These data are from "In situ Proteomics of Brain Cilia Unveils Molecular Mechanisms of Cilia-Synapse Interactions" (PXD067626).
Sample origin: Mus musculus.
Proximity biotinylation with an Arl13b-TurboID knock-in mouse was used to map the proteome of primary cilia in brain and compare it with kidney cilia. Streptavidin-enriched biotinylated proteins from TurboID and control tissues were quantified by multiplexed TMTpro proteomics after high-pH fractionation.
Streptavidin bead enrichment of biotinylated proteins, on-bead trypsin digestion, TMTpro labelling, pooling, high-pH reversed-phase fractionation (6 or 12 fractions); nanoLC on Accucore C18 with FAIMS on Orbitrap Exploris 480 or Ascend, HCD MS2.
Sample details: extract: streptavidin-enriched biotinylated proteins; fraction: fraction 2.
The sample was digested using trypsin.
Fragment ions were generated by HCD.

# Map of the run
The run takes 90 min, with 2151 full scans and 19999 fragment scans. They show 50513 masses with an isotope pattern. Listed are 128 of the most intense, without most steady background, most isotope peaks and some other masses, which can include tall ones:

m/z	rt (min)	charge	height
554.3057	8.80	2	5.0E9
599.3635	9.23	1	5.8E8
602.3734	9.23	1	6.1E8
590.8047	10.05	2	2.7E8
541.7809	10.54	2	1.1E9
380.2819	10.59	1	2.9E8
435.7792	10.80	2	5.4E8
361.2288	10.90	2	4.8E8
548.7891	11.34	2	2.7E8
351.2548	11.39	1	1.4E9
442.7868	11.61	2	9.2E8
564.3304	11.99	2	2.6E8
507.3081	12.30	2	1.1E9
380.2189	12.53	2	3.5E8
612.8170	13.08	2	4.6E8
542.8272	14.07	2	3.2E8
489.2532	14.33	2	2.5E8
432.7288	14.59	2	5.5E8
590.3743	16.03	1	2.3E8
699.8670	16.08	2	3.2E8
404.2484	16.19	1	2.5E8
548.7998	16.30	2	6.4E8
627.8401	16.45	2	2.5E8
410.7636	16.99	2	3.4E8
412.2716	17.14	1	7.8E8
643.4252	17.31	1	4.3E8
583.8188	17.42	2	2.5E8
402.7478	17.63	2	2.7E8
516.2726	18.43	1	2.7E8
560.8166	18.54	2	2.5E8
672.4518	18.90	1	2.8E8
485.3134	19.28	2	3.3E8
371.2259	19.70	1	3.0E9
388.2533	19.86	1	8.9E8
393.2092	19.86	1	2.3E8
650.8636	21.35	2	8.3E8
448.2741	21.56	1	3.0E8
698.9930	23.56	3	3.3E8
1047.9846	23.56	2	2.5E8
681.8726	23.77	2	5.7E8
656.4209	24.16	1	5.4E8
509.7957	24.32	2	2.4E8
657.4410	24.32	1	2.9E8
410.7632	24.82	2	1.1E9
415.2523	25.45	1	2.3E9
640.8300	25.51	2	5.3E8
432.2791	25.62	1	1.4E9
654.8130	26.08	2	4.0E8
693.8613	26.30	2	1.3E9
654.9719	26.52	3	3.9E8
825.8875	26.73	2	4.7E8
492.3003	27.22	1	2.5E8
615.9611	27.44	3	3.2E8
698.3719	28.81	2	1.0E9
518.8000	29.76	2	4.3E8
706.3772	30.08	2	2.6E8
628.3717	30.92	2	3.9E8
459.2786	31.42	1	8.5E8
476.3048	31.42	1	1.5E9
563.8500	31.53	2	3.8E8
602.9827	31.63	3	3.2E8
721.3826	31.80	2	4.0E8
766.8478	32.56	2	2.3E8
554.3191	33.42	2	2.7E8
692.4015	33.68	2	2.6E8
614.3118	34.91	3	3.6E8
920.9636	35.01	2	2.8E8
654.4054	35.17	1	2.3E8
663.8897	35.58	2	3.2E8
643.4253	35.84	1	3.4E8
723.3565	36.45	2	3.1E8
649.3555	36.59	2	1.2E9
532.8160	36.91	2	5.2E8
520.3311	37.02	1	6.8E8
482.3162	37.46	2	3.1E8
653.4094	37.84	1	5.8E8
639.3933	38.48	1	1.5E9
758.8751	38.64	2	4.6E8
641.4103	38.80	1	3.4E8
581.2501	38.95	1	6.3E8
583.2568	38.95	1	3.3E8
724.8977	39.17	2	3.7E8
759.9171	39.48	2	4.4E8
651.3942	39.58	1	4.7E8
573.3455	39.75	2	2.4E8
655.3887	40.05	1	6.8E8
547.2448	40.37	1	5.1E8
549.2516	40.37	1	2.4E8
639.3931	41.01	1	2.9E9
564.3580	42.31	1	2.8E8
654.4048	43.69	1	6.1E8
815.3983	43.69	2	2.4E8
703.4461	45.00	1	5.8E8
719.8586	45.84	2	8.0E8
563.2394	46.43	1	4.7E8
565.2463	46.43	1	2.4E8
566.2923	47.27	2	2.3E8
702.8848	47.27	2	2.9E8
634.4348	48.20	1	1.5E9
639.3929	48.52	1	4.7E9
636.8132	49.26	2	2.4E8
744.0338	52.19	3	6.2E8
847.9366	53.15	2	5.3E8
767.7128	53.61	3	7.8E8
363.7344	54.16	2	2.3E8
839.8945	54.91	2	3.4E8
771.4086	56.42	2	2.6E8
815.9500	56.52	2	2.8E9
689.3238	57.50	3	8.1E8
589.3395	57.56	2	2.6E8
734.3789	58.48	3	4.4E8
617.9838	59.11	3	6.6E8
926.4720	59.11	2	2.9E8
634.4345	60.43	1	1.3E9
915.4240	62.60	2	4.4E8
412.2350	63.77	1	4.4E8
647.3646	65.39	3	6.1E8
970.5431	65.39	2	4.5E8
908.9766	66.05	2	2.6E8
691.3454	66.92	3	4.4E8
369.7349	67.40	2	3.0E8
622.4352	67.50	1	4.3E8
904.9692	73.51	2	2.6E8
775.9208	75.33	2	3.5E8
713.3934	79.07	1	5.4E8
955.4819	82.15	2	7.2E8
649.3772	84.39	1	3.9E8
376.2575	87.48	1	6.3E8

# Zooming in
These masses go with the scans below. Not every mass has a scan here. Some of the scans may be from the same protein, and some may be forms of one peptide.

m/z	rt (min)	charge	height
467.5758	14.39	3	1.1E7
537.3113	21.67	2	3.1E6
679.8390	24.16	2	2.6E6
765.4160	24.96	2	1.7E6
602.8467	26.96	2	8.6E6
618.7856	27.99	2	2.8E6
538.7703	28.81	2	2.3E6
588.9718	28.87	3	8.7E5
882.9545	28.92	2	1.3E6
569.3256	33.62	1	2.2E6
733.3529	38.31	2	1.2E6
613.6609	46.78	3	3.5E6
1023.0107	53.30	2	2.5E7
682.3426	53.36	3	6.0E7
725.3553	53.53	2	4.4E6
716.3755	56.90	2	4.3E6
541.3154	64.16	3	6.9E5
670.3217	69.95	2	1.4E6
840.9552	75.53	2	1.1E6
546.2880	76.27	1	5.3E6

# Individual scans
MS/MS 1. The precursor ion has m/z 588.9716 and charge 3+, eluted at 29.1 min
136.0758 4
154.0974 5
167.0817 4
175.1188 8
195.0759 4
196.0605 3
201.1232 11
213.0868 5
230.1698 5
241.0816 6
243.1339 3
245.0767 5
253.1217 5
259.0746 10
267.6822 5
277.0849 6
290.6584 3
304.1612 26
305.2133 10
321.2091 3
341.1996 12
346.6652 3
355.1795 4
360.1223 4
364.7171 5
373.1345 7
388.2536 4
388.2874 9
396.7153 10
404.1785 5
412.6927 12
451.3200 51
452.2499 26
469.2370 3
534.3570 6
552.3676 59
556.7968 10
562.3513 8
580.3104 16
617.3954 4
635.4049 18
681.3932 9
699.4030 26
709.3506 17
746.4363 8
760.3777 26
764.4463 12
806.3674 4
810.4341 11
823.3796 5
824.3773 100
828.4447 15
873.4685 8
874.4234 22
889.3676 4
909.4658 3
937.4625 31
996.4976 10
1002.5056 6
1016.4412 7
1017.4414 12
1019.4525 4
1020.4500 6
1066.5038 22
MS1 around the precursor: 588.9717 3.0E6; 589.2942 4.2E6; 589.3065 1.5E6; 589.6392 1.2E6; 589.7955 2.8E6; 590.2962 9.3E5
Explained peaks:
internal IE 243.1339
internal ED 245.0767
internal EM[Oxidation]-H2O 259.0746
y2-H2O 2+ 267.6822
internal EM[Oxidation] 277.0849
whole tag 305.2133
y3-H2O 2+ 341.1996
internal QED 373.1345
y1 451.3200
b1 452.2499
y2-H2O 534.3570
y2 552.3676
b2 580.3104
y3-CH4SO 635.4049
y3-H2O 681.3932
y3 699.4030
b3 709.3506
b4-CH4SO 760.3777
y4-CH4SO 764.4463
b4-H2O 806.3674
y4-H2O 810.4341
b4 824.3773
y4 828.4447
b5-CH4SO 873.4685
a5 909.4658
b5 937.4625
b6-CH4SO 1002.5056
b6 1066.5038
Likeliest peptide: [TMTpro]-M[Oxidation]QEDIEM[Oxidation]TK[TMTpro] (prob. 99%)
From: Excitatory amino acid transporter 2 (Slc1a2, P43006)

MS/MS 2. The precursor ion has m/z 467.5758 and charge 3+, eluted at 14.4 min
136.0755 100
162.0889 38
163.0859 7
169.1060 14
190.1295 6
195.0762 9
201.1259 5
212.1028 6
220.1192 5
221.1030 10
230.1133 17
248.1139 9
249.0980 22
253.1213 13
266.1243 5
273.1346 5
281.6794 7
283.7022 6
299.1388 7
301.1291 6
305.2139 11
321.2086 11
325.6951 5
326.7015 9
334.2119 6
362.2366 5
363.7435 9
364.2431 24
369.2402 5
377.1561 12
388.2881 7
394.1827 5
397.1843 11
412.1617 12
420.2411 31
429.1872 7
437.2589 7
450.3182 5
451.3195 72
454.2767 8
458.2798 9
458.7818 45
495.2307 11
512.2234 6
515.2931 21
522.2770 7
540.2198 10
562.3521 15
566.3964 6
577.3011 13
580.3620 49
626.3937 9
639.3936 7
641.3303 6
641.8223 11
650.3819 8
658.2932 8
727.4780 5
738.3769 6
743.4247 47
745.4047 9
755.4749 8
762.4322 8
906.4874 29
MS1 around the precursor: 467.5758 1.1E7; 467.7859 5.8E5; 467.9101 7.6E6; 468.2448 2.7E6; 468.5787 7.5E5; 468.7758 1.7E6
Explained peaks:
immonium Y 136.0755
b2-H2O 212.1028
b2 230.1133
internal QH 266.1243
internal HY-CO 273.1346
y2-H2O 2+ 281.6794
internal HY 301.1291
whole tag 305.2139
internal QQH 394.1827
internal QHY 429.1872
y1 451.3195
b4 495.2307
y5 2+ 522.2770
y2-H2O 562.3521
y6-H2O 2+ 577.3011
y2 580.3620
y7-H2O 2+ 641.3303
y7-NH3 2+ 641.8223
b5 658.2932
y3 743.4247
y4 906.4874
Likeliest peptide: TQQHYYEK[TMTpro] (prob. 99%)
From: Glycogen phosphorylase, muscle form (Pygm, Q9WUB3)

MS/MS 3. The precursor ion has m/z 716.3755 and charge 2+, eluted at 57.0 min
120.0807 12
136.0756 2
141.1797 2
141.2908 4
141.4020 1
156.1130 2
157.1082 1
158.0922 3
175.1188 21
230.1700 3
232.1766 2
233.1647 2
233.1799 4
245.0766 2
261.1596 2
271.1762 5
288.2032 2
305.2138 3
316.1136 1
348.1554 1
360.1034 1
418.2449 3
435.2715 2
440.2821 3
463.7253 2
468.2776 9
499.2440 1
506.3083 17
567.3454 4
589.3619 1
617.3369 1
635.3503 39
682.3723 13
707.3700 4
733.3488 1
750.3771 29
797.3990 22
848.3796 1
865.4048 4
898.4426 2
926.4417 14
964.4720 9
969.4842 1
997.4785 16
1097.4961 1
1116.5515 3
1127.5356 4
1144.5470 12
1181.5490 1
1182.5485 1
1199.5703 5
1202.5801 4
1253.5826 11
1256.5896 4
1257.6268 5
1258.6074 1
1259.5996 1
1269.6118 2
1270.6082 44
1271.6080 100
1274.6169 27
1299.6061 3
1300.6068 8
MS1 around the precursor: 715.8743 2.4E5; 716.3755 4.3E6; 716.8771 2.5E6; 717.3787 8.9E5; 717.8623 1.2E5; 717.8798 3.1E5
Explained peaks:
immonium F 120.0807
immonium Y 136.0756
y1-H2O 157.1082
y1-NH3 158.0922
y1 175.1188
internal FI-CO 233.1647
internal DE 245.0766
internal FI 261.1596
y2-NH3 271.1762
y2 288.2032
whole tag 305.2138
internal DEA 316.1136
internal EAF 348.1554
internal DDE 360.1034
y3-NH3 418.2449
y3 435.2715
a1 440.2821
b1 468.2776
y4 506.3083
b2 567.3454
y5-H2O 617.3369
y5 635.3503
b3 682.3723
p-H2O 2+ 707.3700
y6-NH3 733.3488
y6 750.3771
b4 797.3990
y7-NH3 848.3796
y7 865.4048
a5 898.4426
b5 926.4417
y8 964.4720
a6 969.4842
b6 997.4785
a7 1116.5515
b7 1144.5470
b8 1257.6268
Likeliest peptide: [TMTpro]-YVDDEAFIR (prob. 99%)
From: Glycogen phosphorylase, muscle form (Pygm, Q9WUB3)

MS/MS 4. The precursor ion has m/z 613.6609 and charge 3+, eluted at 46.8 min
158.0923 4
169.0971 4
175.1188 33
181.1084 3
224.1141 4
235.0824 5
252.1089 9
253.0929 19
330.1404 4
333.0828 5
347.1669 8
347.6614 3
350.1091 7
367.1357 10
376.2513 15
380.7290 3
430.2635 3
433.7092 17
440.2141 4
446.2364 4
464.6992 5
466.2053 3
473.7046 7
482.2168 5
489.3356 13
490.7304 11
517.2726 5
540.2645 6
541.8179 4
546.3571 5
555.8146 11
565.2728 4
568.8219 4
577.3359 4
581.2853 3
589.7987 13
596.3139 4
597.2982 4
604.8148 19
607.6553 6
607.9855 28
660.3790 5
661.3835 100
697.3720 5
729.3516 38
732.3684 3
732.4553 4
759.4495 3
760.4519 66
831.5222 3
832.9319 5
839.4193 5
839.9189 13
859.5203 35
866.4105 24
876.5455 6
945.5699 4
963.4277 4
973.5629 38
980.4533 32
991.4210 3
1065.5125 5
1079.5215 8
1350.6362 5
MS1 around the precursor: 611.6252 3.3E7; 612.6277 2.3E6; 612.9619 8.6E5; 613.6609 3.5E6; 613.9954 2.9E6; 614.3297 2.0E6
Explained peaks:
y1-NH3 158.0923
internal PA 169.0971
y1 175.1188
internal NH-CO 224.1141
internal NH 252.1089
internal HD 253.0929
y3-NH3 330.1404
y3 347.1669
internal NHD 367.1357
b1 376.2513
y8 2+ 433.7092
internal PAVGD 440.2141
y4 446.2364
internal VNHD 466.2053
y9-NH3 2+ 482.2168
b2 489.3356
y9 2+ 490.7304
y5 517.2726
y10 2+ 540.2645
b3 546.3571
b8 2+ 555.8146
y11-NH3 2+ 581.2853
y11 2+ 589.7987
y6-H2O 596.3139
y6-NH3 597.2982
b9-NH3 2+ 604.8148
p-H2O 3+ 607.6553
p-NH3 3+ 607.9855
b4 661.3835
b11 2+ 697.3720
y7 729.3516
y14 2+ 732.3684
a5 732.4553
b5 760.4519
a6 831.5222
b14 2+ 832.9319
b6 859.5203
y8 866.4105
a7 945.5699
y9-NH3 963.4277
b7 973.5629
y9 980.4533
y10 1079.5215
y13 1350.6362
Likeliest peptide: [TMTpro]-AIGDVVNHDPAVGDR (prob. 99%)
From: Glycogen phosphorylase, muscle form (Pygm, Q9WUB3)

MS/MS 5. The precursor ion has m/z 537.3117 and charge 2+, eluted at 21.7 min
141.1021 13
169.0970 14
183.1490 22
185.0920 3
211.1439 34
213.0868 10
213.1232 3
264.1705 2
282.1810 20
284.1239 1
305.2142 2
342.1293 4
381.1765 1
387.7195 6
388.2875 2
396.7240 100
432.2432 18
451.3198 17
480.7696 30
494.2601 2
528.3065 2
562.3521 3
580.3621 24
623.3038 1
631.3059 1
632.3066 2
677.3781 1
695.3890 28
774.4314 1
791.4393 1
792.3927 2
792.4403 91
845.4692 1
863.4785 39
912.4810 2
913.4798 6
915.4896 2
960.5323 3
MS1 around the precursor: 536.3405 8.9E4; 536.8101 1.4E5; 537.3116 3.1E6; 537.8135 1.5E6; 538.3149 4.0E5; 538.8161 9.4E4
Explained peaks:
internal PA-CO 141.1021
internal PA 169.0970
a2 183.1490
internal PD-CO 185.0920
b2 211.1439
internal PD 213.0868
b3-H2O 264.1705
b3 282.1810
internal APD 284.1239
whole tag 305.2142
internal PDE 342.1293
internal PAPD 381.1765
y4-H2O 2+ 387.7195
y4 2+ 396.7240
y5 2+ 432.2432
y1 451.3198
y6 2+ 480.7696
b5 494.2601
p-H2O 2+ 528.3065
y2-H2O 562.3521
y2 580.3621
b6 623.3038
y3-H2O 677.3781
y3 695.3890
y4-H2O 774.4314
y4 792.4403
y5-H2O 845.4692
y5 863.4785
y6 960.5323
Likeliest peptide: LPAPDEK[TMTpro] (prob. 99%)
From: Glycogen phosphorylase, muscle form (Pygm, Q9WUB3) (or a close relative)

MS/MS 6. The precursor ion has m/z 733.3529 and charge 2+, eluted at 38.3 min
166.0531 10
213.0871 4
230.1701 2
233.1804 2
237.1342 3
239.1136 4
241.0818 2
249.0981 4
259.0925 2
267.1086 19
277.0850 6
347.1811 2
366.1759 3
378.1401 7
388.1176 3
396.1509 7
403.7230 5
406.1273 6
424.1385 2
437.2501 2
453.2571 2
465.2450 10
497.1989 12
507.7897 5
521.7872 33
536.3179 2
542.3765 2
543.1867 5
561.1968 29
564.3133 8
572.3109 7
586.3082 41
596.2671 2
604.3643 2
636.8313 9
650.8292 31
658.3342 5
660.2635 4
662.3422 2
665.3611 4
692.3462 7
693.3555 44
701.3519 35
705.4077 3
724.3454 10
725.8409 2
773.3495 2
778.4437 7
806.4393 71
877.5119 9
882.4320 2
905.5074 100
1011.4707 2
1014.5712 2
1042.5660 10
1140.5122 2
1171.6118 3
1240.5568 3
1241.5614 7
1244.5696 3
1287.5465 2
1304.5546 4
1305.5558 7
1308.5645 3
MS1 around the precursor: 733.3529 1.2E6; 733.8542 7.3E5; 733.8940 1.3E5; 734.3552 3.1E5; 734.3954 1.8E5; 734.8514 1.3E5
Explained peaks:
y1 166.0531
internal VH 237.1342
internal HE-CO 239.1136
internal EE-H2O 241.0818
internal HE-H2O 249.0981
internal EE 259.0925
internal HE 267.1086
y2-H2O 277.0850
internal VHE 366.1759
internal HEE-H2O 378.1401
internal HEE 396.1509
y3-H2O 406.1273
y3 424.1385
a1 437.2501
b1 465.2450
y4-CH4SO 497.1989
b6 2+ 521.7872
a2 536.3179
y4-H2O 543.1867
y4 561.1968
b2 564.3133
b7 2+ 586.3082
y5-CH4SO 596.2671
b8 2+ 650.8292
y5 660.2635
a3 665.3611
b3 693.3555
p-CH4SO 2+ 701.3519
p-H2O 2+ 724.3454
y6 773.3495
a4 778.4437
b4 806.4393
a5 877.5119
b5 905.5074
a6 1014.5712
b6 1042.5660
b7 1171.6118
Likeliest peptide: [TMTpro]-C[Carbamidomethyl]VELVHEEM[Oxidation] (prob. 99%)
From: Dynamin-1-like protein (Dnm1l, Q8K1M6)

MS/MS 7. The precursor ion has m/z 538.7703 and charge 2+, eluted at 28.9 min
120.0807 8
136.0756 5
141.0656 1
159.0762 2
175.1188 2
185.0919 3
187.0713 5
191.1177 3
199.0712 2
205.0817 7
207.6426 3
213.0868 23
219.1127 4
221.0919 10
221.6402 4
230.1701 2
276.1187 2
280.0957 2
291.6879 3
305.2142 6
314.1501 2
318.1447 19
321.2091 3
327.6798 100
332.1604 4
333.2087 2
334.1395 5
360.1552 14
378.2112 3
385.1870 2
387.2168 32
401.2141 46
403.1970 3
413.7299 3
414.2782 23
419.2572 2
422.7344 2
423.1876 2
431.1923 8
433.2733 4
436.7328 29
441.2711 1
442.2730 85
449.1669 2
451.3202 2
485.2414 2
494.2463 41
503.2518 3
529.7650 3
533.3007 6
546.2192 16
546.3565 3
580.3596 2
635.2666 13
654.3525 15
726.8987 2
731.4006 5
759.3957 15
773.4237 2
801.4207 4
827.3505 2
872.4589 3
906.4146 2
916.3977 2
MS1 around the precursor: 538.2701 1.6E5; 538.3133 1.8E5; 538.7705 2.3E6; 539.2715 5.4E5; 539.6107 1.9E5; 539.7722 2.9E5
Explained peaks:
immonium F 120.0807
internal PD-CO 185.0919
y2-H2O 187.0713
internal FA-CO 191.1177
y2 205.0817
internal PD 213.0868
internal FA 219.1127
y3 276.1187
whole tag 305.2142
internal DFA 334.1395
internal PDF 360.1552
b4 2+ 401.2141
a1 414.2782
y4 423.1876
internal PDFA 431.1923
b5 2+ 436.7328
b1 442.2730
internal DFAD 449.1669
b6-H2O 2+ 485.2414
b6 2+ 494.2463
p-H2O 2+ 529.7650
internal PDFAD 546.2192
y6 635.2666
b3 654.3525
a4 773.4237
b4 801.4207
b5 872.4589
Likeliest peptide: [TMTpro]-HPDFADA (prob. 95%)
From: Dynamin-1-like protein (Dnm1l, Q8K1M6)

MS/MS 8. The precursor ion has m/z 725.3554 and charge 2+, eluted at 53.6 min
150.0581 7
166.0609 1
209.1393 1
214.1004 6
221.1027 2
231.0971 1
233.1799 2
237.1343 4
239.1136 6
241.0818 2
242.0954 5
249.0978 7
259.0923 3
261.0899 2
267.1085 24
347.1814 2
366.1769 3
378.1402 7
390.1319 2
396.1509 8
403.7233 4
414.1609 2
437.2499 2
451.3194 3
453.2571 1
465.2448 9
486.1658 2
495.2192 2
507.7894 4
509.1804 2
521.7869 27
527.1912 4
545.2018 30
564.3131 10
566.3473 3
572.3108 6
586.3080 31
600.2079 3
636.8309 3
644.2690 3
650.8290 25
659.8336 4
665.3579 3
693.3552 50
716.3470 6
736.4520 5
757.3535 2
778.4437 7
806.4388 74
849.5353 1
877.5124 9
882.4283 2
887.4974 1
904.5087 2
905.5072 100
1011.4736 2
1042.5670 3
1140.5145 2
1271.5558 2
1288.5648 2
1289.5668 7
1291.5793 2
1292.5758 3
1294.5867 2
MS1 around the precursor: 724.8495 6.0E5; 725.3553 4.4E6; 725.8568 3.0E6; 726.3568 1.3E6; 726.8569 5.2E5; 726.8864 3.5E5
Relative to scan 6, the neutral mass is about 15.99 Da lighter. Shared peaks include scan 6's b2, b3, b4, b5, b6, b6 2+, b7 2+ and b8 2+. Moved by the same mass: that scan's y1 to 150.0581, y4 to 545.2018, y5 to 644.2690, y6 to 757.3535.
Explained peaks:
y1 150.0581
internal VH-CO 209.1393
internal EE-CO 231.0971
internal VH 237.1343
internal HE-CO 239.1136
internal EE-H2O 241.0818
internal HE-H2O 249.0978
internal EE 259.0923
y2-H2O 261.0899
internal HE 267.1085
internal VHE 366.1769
internal HEE-H2O 378.1402
y3-H2O 390.1319
internal HEE 396.1509
a1 437.2499
b1 465.2448
internal VHEE 495.2192
b6 2+ 521.7869
y4-H2O 527.1912
y4 545.2018
b2 564.3131
b7 2+ 586.3080
y5 644.2690
b8 2+ 650.8290
a3 665.3579
b3 693.3552
p-H2O 2+ 716.3470
y6 757.3535
a4 778.4437
b4 806.4388
a5 877.5124
b5-H2O 887.4974
b5 905.5072
b6 1042.5670
Likeliest peptide: [TMTpro]-C[Carbamidomethyl]VELVHEEM (prob. 99%)
From: Dynamin-1-like protein (Dnm1l, Q8K1M6)

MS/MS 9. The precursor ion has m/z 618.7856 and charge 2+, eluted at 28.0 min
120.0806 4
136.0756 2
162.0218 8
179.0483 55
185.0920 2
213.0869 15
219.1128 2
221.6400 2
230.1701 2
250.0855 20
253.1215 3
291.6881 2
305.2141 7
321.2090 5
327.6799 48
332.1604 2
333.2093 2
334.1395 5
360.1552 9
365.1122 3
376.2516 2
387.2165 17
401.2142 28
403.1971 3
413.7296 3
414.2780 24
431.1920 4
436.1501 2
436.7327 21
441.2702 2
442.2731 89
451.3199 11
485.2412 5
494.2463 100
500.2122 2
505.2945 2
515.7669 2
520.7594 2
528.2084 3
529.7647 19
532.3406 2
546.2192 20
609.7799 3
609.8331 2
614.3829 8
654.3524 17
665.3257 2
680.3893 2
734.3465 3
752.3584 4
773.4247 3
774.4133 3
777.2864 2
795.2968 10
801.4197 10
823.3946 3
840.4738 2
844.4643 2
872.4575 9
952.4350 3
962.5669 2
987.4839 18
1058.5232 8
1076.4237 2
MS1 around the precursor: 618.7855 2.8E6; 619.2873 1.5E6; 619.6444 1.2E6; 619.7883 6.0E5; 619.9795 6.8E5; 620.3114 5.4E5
Compared with scan 7, this peptide measures about 160.03 Da heavier. Recurring here: scan 7's b1, b3, b4, b4 2+, b5, b5 2+ and b6 2+. Shifted by that mass: that scan's y2 to 365.1122 (y3 here), y3 to 436.1501 (y4 here), y6 to 795.2968 (y7 here).
Explained peaks:
immonium F 120.0806
y1 179.0483
internal PD-CO 185.0920
internal PD 213.0869
internal FA 219.1128
y2 250.0855
whole tag 305.2141
internal DFA 334.1395
internal PDF 360.1552
y3 365.1122
b4 2+ 401.2142
a1 414.2780
internal PDFA 431.1920
y4 436.1501
b5 2+ 436.7327
b1 442.2731
b6-H2O 2+ 485.2412
b6 2+ 494.2463
b7-H2O 2+ 520.7594
b7 2+ 529.7647
internal PDFAD 546.2192
p-H2O 2+ 609.7799
b3 654.3524
a4 773.4247
y7-H2O 777.2864
y7 795.2968
b4 801.4197
a5 844.4643
b5 872.4575
b6 987.4839
b7 1058.5232
Likeliest peptide: [TMTpro]-HPDFADAC[Carbamidomethyl] (prob. 99%)
From: Dynamin-1-like protein (Dnm1l, Q8K1M6)

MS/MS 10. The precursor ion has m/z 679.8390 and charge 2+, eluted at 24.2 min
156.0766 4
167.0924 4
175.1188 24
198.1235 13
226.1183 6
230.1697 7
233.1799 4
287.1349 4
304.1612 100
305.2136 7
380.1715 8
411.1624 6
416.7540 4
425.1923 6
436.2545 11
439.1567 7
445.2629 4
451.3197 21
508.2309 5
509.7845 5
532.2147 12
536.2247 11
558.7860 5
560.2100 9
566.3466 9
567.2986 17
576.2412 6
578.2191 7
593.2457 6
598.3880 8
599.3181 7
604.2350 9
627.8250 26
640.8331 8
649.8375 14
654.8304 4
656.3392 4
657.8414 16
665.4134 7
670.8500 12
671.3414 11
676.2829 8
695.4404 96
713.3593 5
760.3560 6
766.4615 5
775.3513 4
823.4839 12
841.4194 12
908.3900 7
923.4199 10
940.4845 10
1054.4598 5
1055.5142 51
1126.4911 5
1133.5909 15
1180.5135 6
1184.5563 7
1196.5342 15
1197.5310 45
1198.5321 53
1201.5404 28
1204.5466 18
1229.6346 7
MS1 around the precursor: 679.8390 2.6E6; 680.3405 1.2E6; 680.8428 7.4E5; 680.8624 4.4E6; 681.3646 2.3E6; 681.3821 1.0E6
Explained peaks:
y1 175.1188
y2-NH3 287.1349
y2 304.1612
whole tag 305.2136
b1 436.2545
b2 599.3181
b3 656.3392
b4 713.3593
y7 760.3560
b5 841.4194
y8 923.4199
b6 940.4845
b7 1055.5142
b8 1184.5563
Likeliest peptide: [TMTpro]-MYGGQVDER (prob. 99%)
From: Serine/threonine-protein kinase SIK3 (Sik3, Q6P4S6)

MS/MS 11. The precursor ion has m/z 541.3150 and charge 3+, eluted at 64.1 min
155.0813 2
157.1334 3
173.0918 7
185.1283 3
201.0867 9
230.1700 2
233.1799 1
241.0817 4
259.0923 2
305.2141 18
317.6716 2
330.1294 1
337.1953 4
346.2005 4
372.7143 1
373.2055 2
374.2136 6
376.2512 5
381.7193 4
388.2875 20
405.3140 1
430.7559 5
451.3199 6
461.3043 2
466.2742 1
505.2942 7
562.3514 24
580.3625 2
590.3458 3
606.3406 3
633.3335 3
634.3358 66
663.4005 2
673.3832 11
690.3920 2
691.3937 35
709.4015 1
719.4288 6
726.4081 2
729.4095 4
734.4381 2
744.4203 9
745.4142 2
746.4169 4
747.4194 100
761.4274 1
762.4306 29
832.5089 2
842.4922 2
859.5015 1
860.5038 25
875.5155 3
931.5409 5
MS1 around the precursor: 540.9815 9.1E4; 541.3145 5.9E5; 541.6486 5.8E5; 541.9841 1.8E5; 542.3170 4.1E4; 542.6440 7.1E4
Explained peaks:
internal LA-CO 157.1334
internal LA 185.1283
internal E[Dehydrated]E 241.0817
internal EE 259.0923
whole tag 305.2141
y3-H2O 2+ 337.1953
y3 2+ 346.2005
y4-H2O 2+ 372.7143
y4-NH3 2+ 373.2055
b1 376.2512
y4 2+ 381.7193
y1 451.3199
b2 505.2942
y2-H2O 562.3514
y2 580.3625
a3 606.3406
b3 634.3358
y3-H2O 673.3832
y3 691.3937
a4 719.4288
b4-H2O 729.4095
y4-H2O 744.4203
b4 747.4194
y4 762.4306
a5 832.5089
b5-H2O 842.4922
b5 860.5038
y5 875.5155
b6 931.5409
Likeliest peptide: [TMTpro]-AEELLAE[Dehydrated]EK[TMTpro] (prob. 60%); alternatively [TMTpro]-AEELLAEE[Dehydrated]K[TMTpro] (prob. 30%)
From: Dynamin-1-like protein (Dnm1l, Q8K1M6)

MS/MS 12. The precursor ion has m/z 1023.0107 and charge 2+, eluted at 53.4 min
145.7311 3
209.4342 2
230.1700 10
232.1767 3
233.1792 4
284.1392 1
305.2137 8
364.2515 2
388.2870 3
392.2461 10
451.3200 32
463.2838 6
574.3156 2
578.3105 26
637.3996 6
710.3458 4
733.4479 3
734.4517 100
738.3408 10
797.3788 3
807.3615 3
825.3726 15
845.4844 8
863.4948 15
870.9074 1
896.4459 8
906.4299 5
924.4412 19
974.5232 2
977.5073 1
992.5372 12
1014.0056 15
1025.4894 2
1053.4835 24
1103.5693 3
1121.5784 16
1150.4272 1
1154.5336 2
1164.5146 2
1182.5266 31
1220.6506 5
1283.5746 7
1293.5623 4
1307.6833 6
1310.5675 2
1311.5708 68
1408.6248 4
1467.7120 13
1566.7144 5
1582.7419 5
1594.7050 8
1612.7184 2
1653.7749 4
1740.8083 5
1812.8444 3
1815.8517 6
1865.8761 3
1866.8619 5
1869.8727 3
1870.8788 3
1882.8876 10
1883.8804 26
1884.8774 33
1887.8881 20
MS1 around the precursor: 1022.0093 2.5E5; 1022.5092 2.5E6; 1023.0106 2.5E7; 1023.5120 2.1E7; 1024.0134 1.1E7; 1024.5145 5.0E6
Explained peaks:
internal PW 284.1392
whole tag 305.2137
a1 364.2515
b1 392.2461
y1 451.3200
b2 463.2838
b3 578.3105
y2 637.3996
a4 710.3458
y3 734.4517
b4 738.3408
a5 797.3788
b5-H2O 807.3615
b5 825.3726
y4-H2O 845.4844
y4 863.4948
a6 896.4459
b6-H2O 906.4299
b6 924.4412
y5-H2O 974.5232
y5 992.5372
p-H2O 2+ 1014.0056
a7 1025.4894
b7 1053.4835
y6-H2O 1103.5693
y6 1121.5784
a8 1154.5336
b8-H2O 1164.5146
b8 1182.5266
y7 1220.6506
a9 1283.5746
b9-H2O 1293.5623
y8 1307.6833
b9 1311.5708
b10 1408.6248
y9 1467.7120
a11 1566.7144
y10 1582.7419
b11 1594.7050
y11 1653.7749
Likeliest peptide: [TMTpro]-SADC[Carbamidomethyl]SVEEEPWK[TMTpro] (prob. 99%)
From: Excitatory amino acid transporter 2 (Slc1a2, P43006)

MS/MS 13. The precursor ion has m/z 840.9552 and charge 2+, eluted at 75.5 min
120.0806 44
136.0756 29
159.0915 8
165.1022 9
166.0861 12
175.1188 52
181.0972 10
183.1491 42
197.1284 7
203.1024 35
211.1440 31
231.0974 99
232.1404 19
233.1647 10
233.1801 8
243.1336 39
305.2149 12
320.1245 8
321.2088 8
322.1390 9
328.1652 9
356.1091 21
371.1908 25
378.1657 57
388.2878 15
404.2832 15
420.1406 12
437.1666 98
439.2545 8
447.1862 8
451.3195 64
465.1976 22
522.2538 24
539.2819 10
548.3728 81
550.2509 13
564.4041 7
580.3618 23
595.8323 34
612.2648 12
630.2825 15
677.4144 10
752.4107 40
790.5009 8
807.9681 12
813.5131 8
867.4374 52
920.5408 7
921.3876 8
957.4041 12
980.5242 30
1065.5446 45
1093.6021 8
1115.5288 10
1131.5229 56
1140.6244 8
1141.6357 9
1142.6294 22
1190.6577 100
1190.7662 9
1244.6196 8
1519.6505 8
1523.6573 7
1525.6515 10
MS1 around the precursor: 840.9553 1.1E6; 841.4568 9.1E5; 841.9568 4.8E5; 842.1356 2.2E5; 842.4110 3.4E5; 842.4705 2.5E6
Explained peaks:
immonium F 120.0806
a2 203.1024
b2 231.0974
whole tag 305.2149
b3 378.1657
internal PLLD 439.2545
y1 451.3195
y2 580.3618
y8 2+ 595.8323
y4 752.4107
y5 867.4374
y6 980.5242
y7 1093.6021
y8 1190.6577
Likeliest peptide: TEFIPLLDGDEK[TMTpro] (prob. 99%)
From: Microtubule-associated protein 4 (Map4, P27546)

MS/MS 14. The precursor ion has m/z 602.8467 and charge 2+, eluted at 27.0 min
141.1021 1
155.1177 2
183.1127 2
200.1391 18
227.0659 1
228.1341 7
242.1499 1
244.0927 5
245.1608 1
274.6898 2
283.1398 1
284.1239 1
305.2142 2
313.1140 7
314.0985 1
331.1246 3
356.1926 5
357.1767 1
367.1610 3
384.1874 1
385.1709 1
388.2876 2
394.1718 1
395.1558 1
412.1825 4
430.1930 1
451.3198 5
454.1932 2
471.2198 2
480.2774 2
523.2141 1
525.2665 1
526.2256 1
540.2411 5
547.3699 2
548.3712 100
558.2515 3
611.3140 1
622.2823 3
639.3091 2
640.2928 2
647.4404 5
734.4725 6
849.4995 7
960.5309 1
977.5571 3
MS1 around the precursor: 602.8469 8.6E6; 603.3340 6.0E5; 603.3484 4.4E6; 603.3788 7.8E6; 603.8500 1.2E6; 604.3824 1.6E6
Explained peaks:
a2 200.1391
b2 228.1341
internal IQ 242.1499
internal QD 244.0927
whole tag 305.2142
internal QDS-H2O 313.1140
internal QDS 331.1246
b3 356.1926
internal IQD 357.1767
internal QDSV 430.1930
y1 451.3198
b4-NH3 454.1932
b4 471.2198
y6-H2O 2+ 480.2774
b5-H2O 540.2411
y2 548.3712
b5 558.2515
b6-H2O 639.3091
b6-NH3 640.2928
y3 647.4404
y4 734.4725
y5 849.4995
y6-NH3 960.5309
y6 977.5571
Likeliest peptide: NIQDSVPK[TMTpro] (prob. 99%)
From: Dynamin-1-like protein (Dnm1l, Q8K1M6)

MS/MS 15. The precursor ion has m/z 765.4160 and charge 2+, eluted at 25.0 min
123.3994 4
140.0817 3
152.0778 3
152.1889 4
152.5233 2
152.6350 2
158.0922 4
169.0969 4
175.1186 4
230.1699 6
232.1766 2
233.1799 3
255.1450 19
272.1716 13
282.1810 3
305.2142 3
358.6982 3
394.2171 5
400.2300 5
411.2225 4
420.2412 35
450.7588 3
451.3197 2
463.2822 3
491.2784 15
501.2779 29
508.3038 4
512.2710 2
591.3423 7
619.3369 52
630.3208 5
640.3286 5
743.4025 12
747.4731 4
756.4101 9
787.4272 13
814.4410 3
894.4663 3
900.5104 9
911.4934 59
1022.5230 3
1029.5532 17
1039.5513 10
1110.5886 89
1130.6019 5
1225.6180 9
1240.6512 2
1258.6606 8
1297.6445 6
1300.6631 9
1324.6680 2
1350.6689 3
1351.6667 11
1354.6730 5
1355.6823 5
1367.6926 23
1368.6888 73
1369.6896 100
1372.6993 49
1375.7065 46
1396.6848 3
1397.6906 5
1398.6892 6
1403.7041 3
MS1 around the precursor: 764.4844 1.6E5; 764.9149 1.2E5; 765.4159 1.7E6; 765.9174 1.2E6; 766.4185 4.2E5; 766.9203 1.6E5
Explained peaks:
y1-NH3 158.0922
internal PA 169.0969
y1 175.1186
y2-NH3 255.1450
y2 272.1716
internal PAL 282.1810
whole tag 305.2142
y3 400.2300
internal PALE 411.2225
b1 420.2412
a2 463.2822
b2 491.2784
y4 501.2779
internal PALET 512.2710
a3 591.3423
b3 619.3369
y5 630.3208
internal PALETQ 640.3286
y6 743.4025
p-H2O 2+ 756.4101
b5 787.4272
y7 814.4410
y8-NH3 894.4663
b6 900.5104
y8 911.4934
y9-NH3 1022.5230
b7 1029.5532
y9 1039.5513
y10 1110.5886
b8 1130.6019
b9-H2O 1240.6512
b9 1258.6606
Likeliest peptide: [TMTpro]-DAQPALETQPR (prob. 99%)
From: Soluble lamin-associated protein of 75 kDa (Fam169a, Q5XG69)

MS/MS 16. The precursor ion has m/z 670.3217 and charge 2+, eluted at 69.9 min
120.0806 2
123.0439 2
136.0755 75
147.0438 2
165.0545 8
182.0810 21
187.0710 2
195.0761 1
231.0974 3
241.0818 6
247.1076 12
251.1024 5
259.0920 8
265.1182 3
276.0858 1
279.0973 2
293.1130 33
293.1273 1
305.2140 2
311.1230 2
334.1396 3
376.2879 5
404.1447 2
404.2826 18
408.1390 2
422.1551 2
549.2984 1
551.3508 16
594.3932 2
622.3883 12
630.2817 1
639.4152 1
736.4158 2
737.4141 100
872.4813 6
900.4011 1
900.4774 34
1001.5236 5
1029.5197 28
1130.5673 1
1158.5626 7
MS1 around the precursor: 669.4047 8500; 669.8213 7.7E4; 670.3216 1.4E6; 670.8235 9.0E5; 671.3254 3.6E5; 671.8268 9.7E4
Explained peaks:
immonium F 120.0806
immonium Y 136.0755
y1 182.0810
internal AD 187.0710
internal EE-CO 231.0974
internal EE-H2O 241.0818
internal DY-CO 251.1024
internal EE 259.0920
internal DY 279.0973
y2-H2O 293.1130
whole tag 305.2140
y2 311.1230
internal FAD 334.1396
a1 376.2879
b1 404.2826
internal DYE 408.1390
y3-H2O 422.1551
b2 551.3508
a3 594.3932
b3 622.3883
b4 737.4141
a5 872.4813
b5 900.4774
a6 1001.5236
b6 1029.5197
a7 1130.5673
b7 1158.5626
Likeliest peptide: [TMTpro]-VFADYEEY (prob. 99%)
From: Glycogen phosphorylase, muscle form (Pygm, Q9WUB3)

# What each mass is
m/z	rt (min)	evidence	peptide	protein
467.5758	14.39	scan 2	TQQHYYEK[TMTpro]	Pygm
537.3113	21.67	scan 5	LPAPDEK[TMTpro]	Pygm (or a close relative)
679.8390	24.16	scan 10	[TMTpro]-MYGGQVDER	Sik3
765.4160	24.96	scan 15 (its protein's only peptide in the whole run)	[TMTpro]-DAQPALETQPR	Fam169a (rests on one peptide)
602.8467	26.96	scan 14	NIQDSVPK[TMTpro]	Dnm1l
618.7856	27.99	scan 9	[TMTpro]-HPDFADAC[Carbamidomethyl]	Dnm1l
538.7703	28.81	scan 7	[TMTpro]-HPDFADA	Dnm1l
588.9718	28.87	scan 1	[TMTpro]-M[Oxidation]QEDIEM[Oxidation]TK[TMTpro]	Slc1a2
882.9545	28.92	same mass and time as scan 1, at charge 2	[TMTpro]-M[Oxidation]QEDIEM[Oxidation]TK[TMTpro]	Slc1a2
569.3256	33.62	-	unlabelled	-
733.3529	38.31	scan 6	[TMTpro]-C[Carbamidomethyl]VELVHEEM[Oxidation]	Dnm1l
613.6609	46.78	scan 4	[TMTpro]-AIGDVVNHDPAVGDR	Pygm
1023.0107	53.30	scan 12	[TMTpro]-SADC[Carbamidomethyl]SVEEEPWK[TMTpro]	Slc1a2
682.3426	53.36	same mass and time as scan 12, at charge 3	[TMTpro]-SADC[Carbamidomethyl]SVEEEPWK[TMTpro]	Slc1a2
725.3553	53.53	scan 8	[TMTpro]-C[Carbamidomethyl]VELVHEEM	Dnm1l
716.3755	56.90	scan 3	[TMTpro]-YVDDEAFIR	Pygm
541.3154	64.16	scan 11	[TMTpro]-AEELLAE[Dehydrated]EK[TMTpro] (site uncertain)	Dnm1l
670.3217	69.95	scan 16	[TMTpro]-VFADYEEY	Pygm
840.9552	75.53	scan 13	TEFIPLLDGDEK[TMTpro]	Map4
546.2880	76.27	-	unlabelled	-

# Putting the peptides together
- Scans 1 and 12: 2 peptides of Excitatory amino acid transporter 2 (Slc1a2, P43006). These scans cover residues 509-517 and 558-569 of its 572 residues.
- Scans 2, 3, 4, 5 and 16: 5 peptides of Glycogen phosphorylase, muscle form (Pygm, Q9WUB3). These scans cover residues 71-78, 525-533, 626-640, 774-781 and 835-841 of its 842 residues. 1 of the peptides could also come from a close relative.
- Scans 6, 7, 8, 9, 11 and 14: 5 peptides of Dynamin-1-like protein (Dnm1l, Q8K1M6). These scans cover residues 431-439, 498-505, 598-606 and 661-668 of its 736 residues.